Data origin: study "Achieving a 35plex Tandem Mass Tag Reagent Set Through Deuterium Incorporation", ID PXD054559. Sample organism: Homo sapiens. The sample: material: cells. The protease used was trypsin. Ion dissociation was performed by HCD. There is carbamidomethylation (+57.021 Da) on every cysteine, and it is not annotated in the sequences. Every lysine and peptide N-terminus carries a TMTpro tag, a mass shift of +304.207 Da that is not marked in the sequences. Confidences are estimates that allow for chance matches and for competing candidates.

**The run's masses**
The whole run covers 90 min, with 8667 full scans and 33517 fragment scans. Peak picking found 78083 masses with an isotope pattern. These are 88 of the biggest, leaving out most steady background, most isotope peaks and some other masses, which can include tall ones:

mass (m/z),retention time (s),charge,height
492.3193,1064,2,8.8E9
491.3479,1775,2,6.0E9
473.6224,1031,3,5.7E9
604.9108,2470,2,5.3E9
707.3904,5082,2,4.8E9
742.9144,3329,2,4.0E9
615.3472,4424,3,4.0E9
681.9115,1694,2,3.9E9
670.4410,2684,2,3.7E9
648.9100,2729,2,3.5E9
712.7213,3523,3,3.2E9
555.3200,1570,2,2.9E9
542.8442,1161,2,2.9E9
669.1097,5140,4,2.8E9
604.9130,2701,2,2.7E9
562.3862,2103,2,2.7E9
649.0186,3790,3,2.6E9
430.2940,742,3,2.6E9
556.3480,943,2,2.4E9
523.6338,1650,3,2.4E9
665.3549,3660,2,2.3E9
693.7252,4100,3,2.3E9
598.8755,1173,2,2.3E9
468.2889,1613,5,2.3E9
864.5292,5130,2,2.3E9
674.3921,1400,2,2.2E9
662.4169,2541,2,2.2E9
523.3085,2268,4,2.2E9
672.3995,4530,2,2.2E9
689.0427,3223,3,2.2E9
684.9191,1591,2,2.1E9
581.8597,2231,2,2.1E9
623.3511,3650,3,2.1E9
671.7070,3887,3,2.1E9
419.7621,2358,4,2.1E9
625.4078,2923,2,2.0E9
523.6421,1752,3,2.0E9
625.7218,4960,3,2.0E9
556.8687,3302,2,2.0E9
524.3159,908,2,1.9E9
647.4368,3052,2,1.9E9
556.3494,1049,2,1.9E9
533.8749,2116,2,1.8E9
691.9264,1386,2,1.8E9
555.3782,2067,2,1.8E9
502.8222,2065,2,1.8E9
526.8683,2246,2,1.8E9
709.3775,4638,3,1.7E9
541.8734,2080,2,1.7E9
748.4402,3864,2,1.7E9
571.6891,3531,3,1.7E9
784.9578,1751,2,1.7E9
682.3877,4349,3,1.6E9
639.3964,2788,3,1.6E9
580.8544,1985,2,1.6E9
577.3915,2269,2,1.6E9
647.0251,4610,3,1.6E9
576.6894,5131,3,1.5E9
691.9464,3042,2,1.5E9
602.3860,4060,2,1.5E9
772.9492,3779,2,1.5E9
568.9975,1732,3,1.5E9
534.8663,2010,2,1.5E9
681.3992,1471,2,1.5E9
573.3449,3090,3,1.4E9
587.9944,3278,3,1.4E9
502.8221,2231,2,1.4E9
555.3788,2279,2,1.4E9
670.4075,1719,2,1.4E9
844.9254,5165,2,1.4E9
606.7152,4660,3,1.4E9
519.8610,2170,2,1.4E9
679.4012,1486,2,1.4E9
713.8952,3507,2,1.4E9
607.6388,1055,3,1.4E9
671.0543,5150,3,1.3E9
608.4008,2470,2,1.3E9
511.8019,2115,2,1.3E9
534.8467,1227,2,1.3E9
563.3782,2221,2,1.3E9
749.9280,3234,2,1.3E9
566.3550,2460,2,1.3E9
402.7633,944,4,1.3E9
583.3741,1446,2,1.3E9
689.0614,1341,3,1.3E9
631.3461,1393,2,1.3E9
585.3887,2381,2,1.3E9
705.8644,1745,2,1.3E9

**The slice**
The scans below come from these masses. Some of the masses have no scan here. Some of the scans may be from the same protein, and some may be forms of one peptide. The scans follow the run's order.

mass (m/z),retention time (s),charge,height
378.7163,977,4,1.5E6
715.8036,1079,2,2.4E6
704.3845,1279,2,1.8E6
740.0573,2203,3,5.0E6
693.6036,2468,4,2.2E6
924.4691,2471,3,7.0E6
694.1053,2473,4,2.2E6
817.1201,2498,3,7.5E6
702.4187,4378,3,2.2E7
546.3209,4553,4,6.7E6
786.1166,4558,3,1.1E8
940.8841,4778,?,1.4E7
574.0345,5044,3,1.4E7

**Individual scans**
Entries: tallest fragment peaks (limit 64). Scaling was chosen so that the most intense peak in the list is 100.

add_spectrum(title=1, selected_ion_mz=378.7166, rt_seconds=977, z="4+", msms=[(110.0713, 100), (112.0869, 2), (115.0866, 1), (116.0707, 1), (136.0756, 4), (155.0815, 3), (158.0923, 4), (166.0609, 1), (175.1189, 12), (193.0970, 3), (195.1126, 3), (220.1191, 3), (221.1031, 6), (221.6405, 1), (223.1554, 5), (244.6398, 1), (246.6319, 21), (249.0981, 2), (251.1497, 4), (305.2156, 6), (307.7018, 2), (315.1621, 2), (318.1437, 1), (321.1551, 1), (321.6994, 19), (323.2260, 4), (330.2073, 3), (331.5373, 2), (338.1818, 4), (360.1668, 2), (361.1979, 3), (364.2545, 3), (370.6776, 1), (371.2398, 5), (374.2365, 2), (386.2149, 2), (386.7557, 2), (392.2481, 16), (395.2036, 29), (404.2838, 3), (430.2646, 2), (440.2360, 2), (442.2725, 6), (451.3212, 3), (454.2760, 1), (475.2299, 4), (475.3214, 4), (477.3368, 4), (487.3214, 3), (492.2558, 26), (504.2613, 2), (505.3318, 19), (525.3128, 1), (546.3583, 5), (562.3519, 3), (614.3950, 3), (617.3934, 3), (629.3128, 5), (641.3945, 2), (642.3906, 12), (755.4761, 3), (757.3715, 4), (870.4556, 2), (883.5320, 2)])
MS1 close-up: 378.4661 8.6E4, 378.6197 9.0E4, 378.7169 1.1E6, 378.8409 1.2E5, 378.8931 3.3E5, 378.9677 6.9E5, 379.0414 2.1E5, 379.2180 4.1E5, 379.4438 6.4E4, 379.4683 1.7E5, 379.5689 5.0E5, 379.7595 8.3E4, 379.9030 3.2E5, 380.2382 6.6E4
Matches:
  SLHIQHPGYR, 99%
Source protein: Protein FAM222B (FAM222B, Q8WU58)
Marked peaks: 110.0713 imm(H), 112.0869 imm(R-NH3), 136.0756 imm(Y), 155.0815 int PG, 158.0923 y1-NH3, 175.1189 y1, 223.1554 int LH-CO, 246.6319 y4++, 251.1497 int LH, 305.2156 cleaved tag, 315.1621 y5++, 318.1437 int PGY, 321.1551 y2-NH3, 321.6994 b3++, 338.1818 y2, 364.2545 a1, 370.6776 y6-NH3++, 392.2481 b1, 395.2036 y3, 442.2725 b5++, 475.2299 y4-NH3, 477.3368 a2, 487.3214 b2-H2O, 492.2558 y4, 504.2613 y8++, 505.3318 b2, 614.3950 a3, 629.3128 y5, 642.3906 b3, 755.4761 b4, 757.3715 y6, 870.4556 y7, 883.5320 b5

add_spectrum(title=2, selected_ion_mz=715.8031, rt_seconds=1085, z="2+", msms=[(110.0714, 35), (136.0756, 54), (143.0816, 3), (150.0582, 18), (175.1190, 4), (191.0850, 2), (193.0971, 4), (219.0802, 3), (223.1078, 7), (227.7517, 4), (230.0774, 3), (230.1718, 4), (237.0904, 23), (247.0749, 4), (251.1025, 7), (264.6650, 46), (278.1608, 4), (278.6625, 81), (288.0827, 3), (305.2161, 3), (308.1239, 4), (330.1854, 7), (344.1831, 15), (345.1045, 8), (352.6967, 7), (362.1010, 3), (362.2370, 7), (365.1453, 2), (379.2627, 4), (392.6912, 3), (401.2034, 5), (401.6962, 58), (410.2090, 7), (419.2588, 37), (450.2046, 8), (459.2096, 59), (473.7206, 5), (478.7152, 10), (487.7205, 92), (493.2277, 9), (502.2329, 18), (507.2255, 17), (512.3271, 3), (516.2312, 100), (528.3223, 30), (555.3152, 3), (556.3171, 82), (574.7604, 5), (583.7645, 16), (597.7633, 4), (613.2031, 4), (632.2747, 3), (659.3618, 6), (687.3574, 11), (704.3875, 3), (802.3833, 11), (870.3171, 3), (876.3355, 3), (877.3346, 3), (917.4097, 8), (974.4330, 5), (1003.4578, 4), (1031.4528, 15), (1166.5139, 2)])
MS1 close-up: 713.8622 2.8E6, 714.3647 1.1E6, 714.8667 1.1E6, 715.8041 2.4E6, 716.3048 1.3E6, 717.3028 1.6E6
Matches:
  GGHMDDGGYSM, 99%
Source protein: RNA-binding motif protein, X chromosome (RBMX, P38159) (or a close relative)
Marked peaks: 110.0714 imm(H), 136.0756 imm(Y), 150.0582 y1, 219.0802 y2-H2O, 223.1078 int YS-CO, 230.0774 int DGG, 237.0904 y2, 247.0749 int MD, 251.1025 int YS, 288.0827 int DDG, 305.2161 cleaved tag, 308.1239 int GYS, 345.1045 int DDGG, 362.1010 int MDD, 362.2370 b1, 365.1453 int GGYS, 392.6912 b5-H2O++, 401.6962 b5++, 419.2588 b2, 450.2046 b6-H2O++, 459.2096 b6++, 478.7152 b7-H2O++, 487.7205 b7++, 507.2255 b8-H2O++, 516.2312 b8++, 528.3223 a3, 556.3171 b3, 597.7633 b9++, 632.2747 b10-H2O++, 659.3618 a4, 687.3574 b4, 802.3833 b5, 917.4097 b6, 974.4330 b7, 1003.4578 a8, 1031.4528 b8

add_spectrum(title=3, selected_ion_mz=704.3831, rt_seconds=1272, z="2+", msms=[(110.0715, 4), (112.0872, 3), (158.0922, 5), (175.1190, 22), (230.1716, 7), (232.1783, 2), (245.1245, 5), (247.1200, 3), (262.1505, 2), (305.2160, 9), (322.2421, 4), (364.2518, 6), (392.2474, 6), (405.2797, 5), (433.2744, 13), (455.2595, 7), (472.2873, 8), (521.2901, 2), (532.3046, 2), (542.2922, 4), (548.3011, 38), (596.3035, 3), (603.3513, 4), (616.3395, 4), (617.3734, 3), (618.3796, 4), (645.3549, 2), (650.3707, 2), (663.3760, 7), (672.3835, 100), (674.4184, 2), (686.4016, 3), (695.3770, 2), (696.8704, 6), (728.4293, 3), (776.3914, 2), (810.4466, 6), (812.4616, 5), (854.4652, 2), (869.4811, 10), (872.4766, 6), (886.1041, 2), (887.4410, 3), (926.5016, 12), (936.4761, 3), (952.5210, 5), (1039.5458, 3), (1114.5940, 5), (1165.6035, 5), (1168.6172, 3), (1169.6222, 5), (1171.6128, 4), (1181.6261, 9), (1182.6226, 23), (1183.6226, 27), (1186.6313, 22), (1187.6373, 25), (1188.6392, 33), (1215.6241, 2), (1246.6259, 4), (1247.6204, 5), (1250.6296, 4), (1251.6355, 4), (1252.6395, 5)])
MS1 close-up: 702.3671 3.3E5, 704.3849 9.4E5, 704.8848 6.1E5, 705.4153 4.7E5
Matches:
  SM[+15.9949]GPVGSPLSR, 99%
Source protein: Phosphoenolpyruvate carboxykinase [GTP], mitochondrial (PCK2, Q16822)
Marked peaks: 112.0872 imm(R-NH3), 158.0922 y1-NH3, 175.1190 y1, 245.1245 y2-NH3, 262.1505 y2, 305.2160 cleaved tag, 364.2518 a1, 392.2474 b1, 455.2595 y4-NH3, 472.2873 y4, 532.3046 b3-CH4SO, 542.2922 y5-NH3, 596.3035 b3, 616.3395 y6, 672.3835 prec-CH4SO++, 695.3770 prec-H2O++, 728.4293 b5-CH4SO, 812.4616 y8, 869.4811 y9, 872.4766 b7-CH4SO, 936.4761 b7, 952.5210 y10-CH4SO, 1215.6241 b10-H2O

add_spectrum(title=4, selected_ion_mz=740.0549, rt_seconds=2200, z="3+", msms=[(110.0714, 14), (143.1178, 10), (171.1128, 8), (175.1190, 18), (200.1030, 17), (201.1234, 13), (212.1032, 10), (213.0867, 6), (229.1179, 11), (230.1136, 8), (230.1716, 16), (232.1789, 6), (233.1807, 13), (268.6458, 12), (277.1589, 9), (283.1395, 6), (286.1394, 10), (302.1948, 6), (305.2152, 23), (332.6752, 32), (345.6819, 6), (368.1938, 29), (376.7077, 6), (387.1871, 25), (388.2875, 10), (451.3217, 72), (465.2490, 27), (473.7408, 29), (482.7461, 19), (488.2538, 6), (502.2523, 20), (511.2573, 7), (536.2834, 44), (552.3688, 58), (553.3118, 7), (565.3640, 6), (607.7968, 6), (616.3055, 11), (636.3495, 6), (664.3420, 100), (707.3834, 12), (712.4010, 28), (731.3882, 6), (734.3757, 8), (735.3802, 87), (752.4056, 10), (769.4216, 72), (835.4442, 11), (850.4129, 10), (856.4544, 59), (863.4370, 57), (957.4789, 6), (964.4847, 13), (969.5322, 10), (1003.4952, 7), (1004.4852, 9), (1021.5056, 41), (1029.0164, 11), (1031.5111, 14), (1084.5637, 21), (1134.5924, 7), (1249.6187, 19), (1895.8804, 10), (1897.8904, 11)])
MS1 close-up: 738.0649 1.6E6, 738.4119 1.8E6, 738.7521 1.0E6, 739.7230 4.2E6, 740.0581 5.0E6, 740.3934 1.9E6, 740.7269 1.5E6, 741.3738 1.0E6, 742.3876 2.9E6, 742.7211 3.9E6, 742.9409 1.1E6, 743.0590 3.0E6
Matches:
  CAQAQTGIDLSGCTK, 99%
Source protein: Cell cycle and apoptosis regulator protein 2 (CCAR2, Q8N163)
Marked peaks: 143.1178 int GI-CO, 171.1128 int GI, 200.1030 int AQ, 201.1234 int LS, 212.1032 int QT-H2O, 229.1179 int ID, 230.1136 int QT, 286.1394 int GID, 305.2152 cleaved tag, 387.1871 int TGID, 451.3217 y1, 465.2490 b1, 536.2834 b2, 552.3688 y2, 636.3495 a3, 664.3420 b3, 707.3834 a4, 712.4010 y3, 734.3757 prec-NH3+++, 735.3802 b4, 769.4216 y4, 835.4442 a5, 856.4544 y5, 863.4370 b5, 964.4847 b6, 969.5322 y6, 1003.4952 b7-H2O, 1004.4852 b7-NH3, 1021.5056 b7, 1084.5637 y7, 1134.5924 b8, 1249.6187 b9

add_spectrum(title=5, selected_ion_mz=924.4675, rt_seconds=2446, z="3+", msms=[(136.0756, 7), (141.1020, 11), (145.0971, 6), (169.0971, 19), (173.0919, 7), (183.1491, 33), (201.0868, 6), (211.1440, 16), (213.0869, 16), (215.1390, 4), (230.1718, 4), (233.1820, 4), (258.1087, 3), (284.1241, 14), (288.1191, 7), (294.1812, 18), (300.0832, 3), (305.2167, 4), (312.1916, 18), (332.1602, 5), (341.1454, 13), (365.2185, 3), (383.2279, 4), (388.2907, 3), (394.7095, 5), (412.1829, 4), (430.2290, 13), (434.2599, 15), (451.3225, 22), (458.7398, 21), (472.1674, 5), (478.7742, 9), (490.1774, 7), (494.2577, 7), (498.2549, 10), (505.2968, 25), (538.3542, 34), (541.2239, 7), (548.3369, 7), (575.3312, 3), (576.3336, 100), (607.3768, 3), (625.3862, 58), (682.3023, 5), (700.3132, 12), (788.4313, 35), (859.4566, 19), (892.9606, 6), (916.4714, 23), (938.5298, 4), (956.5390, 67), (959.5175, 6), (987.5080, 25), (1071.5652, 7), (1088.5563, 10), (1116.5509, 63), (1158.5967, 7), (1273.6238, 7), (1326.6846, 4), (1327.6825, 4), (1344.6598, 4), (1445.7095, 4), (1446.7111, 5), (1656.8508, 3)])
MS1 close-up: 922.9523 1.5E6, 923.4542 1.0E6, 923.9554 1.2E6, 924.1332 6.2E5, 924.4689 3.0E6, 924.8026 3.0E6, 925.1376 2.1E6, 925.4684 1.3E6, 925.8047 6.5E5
Matches:
  EAAPDAGAEPITADSDPAYSSK, 99%
Source protein: Cell cycle and apoptosis regulator protein 2 (CCAR2, Q8N163)
Marked peaks: 136.0756 imm(Y), 141.1020 int AP-CO, 145.0971 int TA-CO, 169.0971 int AP, 173.0919 int TA, 183.1491 int PI-CO, 201.0868 int AE, 211.1440 int PI, 213.0869 int PD, 215.1390 int IT, 258.1087 int GAE, 284.1241 int APD, 288.1191 int TAD, 294.1812 int PIT-H2O, 305.2167 cleaved tag, 312.1916 int PIT, 332.1602 int PAY, 341.1454 int PDAG, 383.2279 int PITA, 412.1829 int PDAGA, 434.2599 b1, 451.3225 y1, 478.7742 y6++, 498.2549 int PITAD, 505.2968 b2, 538.3542 y2, 541.2239 int PDAGAE, 548.3369 a3, 576.3336 b3, 607.3768 y3-H2O, 625.3862 y3, 859.4566 b6, 892.9606 y14++, 916.4714 b7, 938.5298 y6-H2O, 956.5390 y6, 959.5175 a8, 987.5080 b8, 1071.5652 y7, 1088.5563 a9, 1116.5509 b9, 1158.5967 y8, 1273.6238 y9, 1326.6846 b11, 1327.6825 b11 M+1, 1344.6598 y10, 1445.7095 y11, 1446.7111 y11 M+1

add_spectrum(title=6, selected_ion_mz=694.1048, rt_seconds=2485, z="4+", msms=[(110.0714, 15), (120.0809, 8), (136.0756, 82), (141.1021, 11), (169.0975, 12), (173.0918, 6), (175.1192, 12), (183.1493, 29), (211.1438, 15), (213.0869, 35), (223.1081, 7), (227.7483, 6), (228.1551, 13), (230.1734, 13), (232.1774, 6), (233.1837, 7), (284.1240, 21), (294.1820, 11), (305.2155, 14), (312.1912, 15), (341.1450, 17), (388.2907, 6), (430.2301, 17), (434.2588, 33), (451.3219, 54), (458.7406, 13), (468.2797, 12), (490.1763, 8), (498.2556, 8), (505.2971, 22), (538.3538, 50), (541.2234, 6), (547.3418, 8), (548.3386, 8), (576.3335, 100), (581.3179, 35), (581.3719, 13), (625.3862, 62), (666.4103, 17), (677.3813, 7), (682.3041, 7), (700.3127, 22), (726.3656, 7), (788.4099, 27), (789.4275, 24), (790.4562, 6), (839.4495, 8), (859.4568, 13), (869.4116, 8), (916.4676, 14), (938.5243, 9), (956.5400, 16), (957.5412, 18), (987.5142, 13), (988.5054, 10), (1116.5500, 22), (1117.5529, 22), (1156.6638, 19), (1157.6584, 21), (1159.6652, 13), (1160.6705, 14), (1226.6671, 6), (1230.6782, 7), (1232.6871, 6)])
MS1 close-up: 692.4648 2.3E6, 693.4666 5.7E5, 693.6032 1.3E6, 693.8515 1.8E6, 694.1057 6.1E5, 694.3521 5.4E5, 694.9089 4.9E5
Matches:
  EAAPDAGAEPITADSDPAYSSK via the M+2 peak, 99%
Source protein: Cell cycle and apoptosis regulator protein 2 (CCAR2, Q8N163)
Marked peaks: 136.0756 imm(Y), 141.1021 int AP-CO, 169.0975 int AP, 173.0918 int TA, 183.1493 int PI-CO, 211.1438 int PI, 213.0869 int PD, 284.1240 int APD, 294.1820 int PIT-H2O, 305.2155 cleaved tag, 312.1912 int PIT, 341.1450 int PDAG, 434.2588 b1, 451.3219 y1, 498.2556 int PITAD, 505.2971 b2, 538.3538 y2, 541.2234 int PDAGAE, 548.3386 a3, 576.3335 b3, 625.3862 y3, 788.4099 b5, 859.4568 b6, 916.4676 b7, 938.5243 y6-H2O, 956.5400 y6, 957.5412 y6 M+1, 987.5142 b8, 1116.5500 b9, 1117.5529 b9 M+1

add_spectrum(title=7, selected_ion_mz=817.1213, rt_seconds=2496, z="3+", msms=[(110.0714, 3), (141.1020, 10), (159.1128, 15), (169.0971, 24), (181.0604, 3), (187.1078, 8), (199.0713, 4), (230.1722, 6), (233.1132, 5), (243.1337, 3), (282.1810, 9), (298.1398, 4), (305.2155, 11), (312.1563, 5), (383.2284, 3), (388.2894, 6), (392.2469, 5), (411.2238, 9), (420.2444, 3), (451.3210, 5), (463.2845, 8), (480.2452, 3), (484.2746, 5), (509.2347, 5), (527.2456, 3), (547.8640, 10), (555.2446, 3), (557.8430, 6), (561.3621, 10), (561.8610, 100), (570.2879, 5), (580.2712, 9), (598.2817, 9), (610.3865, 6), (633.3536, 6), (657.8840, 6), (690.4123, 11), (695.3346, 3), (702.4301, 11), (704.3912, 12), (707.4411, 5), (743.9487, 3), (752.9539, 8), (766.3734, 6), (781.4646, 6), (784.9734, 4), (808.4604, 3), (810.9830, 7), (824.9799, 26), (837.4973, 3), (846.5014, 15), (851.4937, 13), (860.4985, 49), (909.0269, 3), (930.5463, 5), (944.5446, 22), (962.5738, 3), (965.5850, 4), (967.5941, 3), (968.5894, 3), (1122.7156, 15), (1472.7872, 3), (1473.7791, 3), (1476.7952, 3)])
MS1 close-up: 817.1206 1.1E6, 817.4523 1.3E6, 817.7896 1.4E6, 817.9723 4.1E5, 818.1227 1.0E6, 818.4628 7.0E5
Matches:
  SAVQKPPSTGSAPAIESVD, 99%
Source protein: Gamma-taxilin (TXLNG, Q9NUQ3)
Marked peaks: 141.1020 int AP-CO, 159.1128 int SV-CO, 169.0971 int AP, 187.1078 int SV, 233.1132 y2, 243.1337 int IE, 282.1810 int PAI, 305.2155 cleaved tag, 392.2469 b1, 411.2238 int PAIE, 463.2845 b2, 527.2456 int PPSTGS, 561.8610 b5++, 610.3865 b6++, 690.4123 b4, 702.4301 b8++, 743.9487 b9-H2O++, 752.9539 b9++, 781.4646 b10++, 824.9799 b11++, 851.4937 b12-H2O++, 860.4985 b12++, 909.0269 b13++, 944.5446 b14++, 1122.7156 b5

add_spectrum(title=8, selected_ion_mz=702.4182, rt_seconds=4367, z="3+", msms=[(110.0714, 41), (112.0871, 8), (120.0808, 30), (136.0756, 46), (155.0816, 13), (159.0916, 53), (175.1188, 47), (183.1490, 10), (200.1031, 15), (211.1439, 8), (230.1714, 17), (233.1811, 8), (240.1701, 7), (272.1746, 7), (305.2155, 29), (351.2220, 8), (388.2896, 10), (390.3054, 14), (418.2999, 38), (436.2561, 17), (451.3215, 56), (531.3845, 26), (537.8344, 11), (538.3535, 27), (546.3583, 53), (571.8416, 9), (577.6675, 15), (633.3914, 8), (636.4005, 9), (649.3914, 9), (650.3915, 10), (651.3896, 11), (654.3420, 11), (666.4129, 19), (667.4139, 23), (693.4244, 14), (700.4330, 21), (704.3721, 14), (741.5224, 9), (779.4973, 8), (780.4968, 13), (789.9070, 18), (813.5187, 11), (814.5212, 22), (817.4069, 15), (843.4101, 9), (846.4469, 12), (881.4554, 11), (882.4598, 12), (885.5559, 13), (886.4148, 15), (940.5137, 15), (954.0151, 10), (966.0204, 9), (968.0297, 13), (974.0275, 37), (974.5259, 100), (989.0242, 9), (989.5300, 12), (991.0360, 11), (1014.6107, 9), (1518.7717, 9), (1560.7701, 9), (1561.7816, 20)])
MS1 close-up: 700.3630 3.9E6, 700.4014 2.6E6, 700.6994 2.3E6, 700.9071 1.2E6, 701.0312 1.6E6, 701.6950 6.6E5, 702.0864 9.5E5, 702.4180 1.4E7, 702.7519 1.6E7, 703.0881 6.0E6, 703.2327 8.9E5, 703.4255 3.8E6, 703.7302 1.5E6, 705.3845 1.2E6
Matches:
  LQPGIAQQWIQSK, 99%
Source protein: Receptor-interacting serine/threonine-protein kinase 2 (RIPK2, O43353)
Marked peaks: 159.0916 imm(W), 305.2155 cleaved tag, 390.3054 a1, 418.2999 b1, 451.3215 y1, 538.3535 y2, 546.3583 b2, 649.3914 y3-NH3, 666.4129 y3, 700.4330 b4, 779.4973 y4, 813.5187 b5

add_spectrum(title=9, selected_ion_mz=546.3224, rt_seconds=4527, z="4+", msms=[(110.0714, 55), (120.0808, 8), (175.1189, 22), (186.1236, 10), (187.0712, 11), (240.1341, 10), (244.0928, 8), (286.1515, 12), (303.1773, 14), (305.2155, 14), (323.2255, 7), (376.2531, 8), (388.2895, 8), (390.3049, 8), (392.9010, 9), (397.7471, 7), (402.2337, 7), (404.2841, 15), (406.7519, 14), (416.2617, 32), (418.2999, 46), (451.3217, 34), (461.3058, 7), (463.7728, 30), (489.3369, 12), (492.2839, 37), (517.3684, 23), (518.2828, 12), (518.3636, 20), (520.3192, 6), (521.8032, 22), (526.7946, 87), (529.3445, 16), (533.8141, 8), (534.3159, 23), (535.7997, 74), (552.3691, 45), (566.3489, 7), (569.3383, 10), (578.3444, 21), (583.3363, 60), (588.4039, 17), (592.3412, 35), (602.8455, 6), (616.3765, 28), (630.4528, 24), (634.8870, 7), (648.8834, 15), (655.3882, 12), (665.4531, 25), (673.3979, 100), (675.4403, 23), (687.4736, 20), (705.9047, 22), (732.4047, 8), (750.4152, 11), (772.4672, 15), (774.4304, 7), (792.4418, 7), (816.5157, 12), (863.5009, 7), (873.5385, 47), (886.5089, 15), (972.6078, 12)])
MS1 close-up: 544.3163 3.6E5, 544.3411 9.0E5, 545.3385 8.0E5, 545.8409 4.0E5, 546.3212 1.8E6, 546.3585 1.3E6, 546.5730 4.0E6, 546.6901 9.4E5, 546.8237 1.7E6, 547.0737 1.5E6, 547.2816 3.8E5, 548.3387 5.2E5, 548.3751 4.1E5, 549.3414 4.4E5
Matches:
  ALVSHNGSLINVGSLLQR, 99%
Source protein: Cell cycle and apoptosis regulator protein 2 (CCAR2, Q8N163)
Marked peaks: 110.0714 imm(H), 175.1189 y1, 286.1515 y2-NH3, 303.1773 y2, 305.2155 cleaved tag, 376.2531 b1, 397.7471 b5-H2O++, 406.7519 b5++, 416.2617 y3, 463.7728 b6++, 489.3369 b2, 492.2839 b7++, 526.7946 b8-H2O++, 529.3445 y4, 535.7997 b8++, 583.3363 b9-H2O++, 588.4039 b3, 592.3412 b9++, 616.3765 y5, 648.8834 b10++, 655.3882 y6-H2O, 673.3979 y6, 675.4403 b4, 705.9047 b11++, 772.4672 y7, 886.5089 y8

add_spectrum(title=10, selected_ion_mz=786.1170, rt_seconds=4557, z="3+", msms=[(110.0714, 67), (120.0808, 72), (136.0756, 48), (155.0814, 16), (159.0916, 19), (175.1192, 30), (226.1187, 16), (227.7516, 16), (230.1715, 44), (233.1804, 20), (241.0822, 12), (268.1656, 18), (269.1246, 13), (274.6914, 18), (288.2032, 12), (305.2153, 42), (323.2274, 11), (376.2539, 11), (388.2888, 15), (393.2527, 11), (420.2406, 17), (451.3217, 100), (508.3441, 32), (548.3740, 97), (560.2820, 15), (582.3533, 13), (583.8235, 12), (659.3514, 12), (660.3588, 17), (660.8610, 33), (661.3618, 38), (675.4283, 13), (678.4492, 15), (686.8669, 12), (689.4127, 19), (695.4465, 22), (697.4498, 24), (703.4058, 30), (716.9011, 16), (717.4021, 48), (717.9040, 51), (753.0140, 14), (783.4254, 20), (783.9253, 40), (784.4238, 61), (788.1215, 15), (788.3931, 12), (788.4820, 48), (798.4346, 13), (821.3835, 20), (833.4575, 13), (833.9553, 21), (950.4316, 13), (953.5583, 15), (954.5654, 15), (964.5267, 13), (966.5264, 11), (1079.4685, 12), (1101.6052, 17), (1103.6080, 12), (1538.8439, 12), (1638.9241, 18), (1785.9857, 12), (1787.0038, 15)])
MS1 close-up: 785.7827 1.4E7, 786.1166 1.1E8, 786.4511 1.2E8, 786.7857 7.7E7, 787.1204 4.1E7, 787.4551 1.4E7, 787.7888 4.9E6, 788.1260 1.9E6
Matches: unassigned

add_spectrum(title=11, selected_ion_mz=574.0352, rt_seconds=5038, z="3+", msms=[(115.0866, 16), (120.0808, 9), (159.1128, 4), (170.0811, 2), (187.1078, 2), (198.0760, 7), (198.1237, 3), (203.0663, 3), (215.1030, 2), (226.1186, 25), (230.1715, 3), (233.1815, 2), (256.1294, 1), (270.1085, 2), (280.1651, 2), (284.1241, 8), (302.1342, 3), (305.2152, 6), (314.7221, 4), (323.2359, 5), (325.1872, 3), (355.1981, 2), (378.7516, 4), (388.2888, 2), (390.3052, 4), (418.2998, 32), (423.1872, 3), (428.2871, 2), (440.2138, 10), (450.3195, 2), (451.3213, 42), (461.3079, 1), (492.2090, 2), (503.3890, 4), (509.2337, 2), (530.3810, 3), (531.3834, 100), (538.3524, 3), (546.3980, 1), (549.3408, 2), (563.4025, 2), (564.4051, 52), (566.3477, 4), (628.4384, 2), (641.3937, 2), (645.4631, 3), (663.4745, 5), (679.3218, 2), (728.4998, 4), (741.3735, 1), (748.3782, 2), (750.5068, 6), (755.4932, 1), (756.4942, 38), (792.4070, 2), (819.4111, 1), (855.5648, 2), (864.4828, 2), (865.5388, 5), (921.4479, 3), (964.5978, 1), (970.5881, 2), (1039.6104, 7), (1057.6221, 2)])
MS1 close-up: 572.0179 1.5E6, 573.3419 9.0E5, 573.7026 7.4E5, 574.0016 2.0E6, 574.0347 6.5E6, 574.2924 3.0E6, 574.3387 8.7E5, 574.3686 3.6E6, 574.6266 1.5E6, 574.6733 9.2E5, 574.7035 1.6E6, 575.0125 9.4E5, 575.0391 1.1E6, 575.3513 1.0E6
Matches:
  LLPQVDSVLK, 99%
Source protein: Zinc finger CCHC domain-containing protein 2 (ZCCHC2, Q9C0B9)
Marked peaks: 159.1128 int SV-CO, 187.1078 int SV, 198.1237 int PQ-CO, 203.0663 int DS, 215.1030 int VD, 226.1186 int PQ, 284.1241 int VDS-H2O, 302.1342 int VDS, 305.2152 cleaved tag, 325.1872 int PQV, 390.3052 a1, 418.2998 b1, 440.2138 int PQVD, 451.3213 y1, 503.3890 a2, 531.3834 b2, 546.3980 y2-H2O, 564.4051 y2, 628.4384 b3, 645.4631 y3-H2O, 663.4745 y3, 728.4998 a4, 750.5068 y4, 756.4942 b4, 855.5648 b5, 865.5388 y5, 964.5978 y6, 970.5881 b6, 1039.6104 b7-H2O, 1057.6221 b7

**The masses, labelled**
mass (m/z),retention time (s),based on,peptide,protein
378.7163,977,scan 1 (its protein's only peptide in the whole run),SLHIQHPGYR,FAM222B (rests on one peptide)
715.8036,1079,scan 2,GGHMDDGGYSM,RBMX (or a close relative)
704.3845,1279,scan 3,SM[+15.9949]GPVGSPLSR,PCK2
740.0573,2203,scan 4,CAQAQTGIDLSGCTK,CCAR2
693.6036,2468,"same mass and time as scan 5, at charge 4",EAAPDAGAEPITADSDPAYSSK,CCAR2
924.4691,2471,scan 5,EAAPDAGAEPITADSDPAYSSK,CCAR2
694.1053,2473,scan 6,EAAPDAGAEPITADSDPAYSSK via the M+2 peak,CCAR2
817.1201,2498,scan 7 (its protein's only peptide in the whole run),SAVQKPPSTGSAPAIESVD,TXLNG (rests on one peptide)
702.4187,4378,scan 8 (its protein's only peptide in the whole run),LQPGIAQQWIQSK,RIPK2 (rests on one peptide)
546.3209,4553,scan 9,ALVSHNGSLINVGSLLQR,CCAR2
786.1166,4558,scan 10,unknown,-
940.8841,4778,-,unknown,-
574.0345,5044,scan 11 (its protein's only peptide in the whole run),LLPQVDSVLK,ZCCHC2 (rests on one peptide)

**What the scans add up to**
- Scans 4, 5, 6 and 9: 3 peptides of Cell cycle and apoptosis regulator protein 2 (CCAR2, Q8N163). These scans cover residues 288-309, 387-401 and 801-818 of its 923 residues.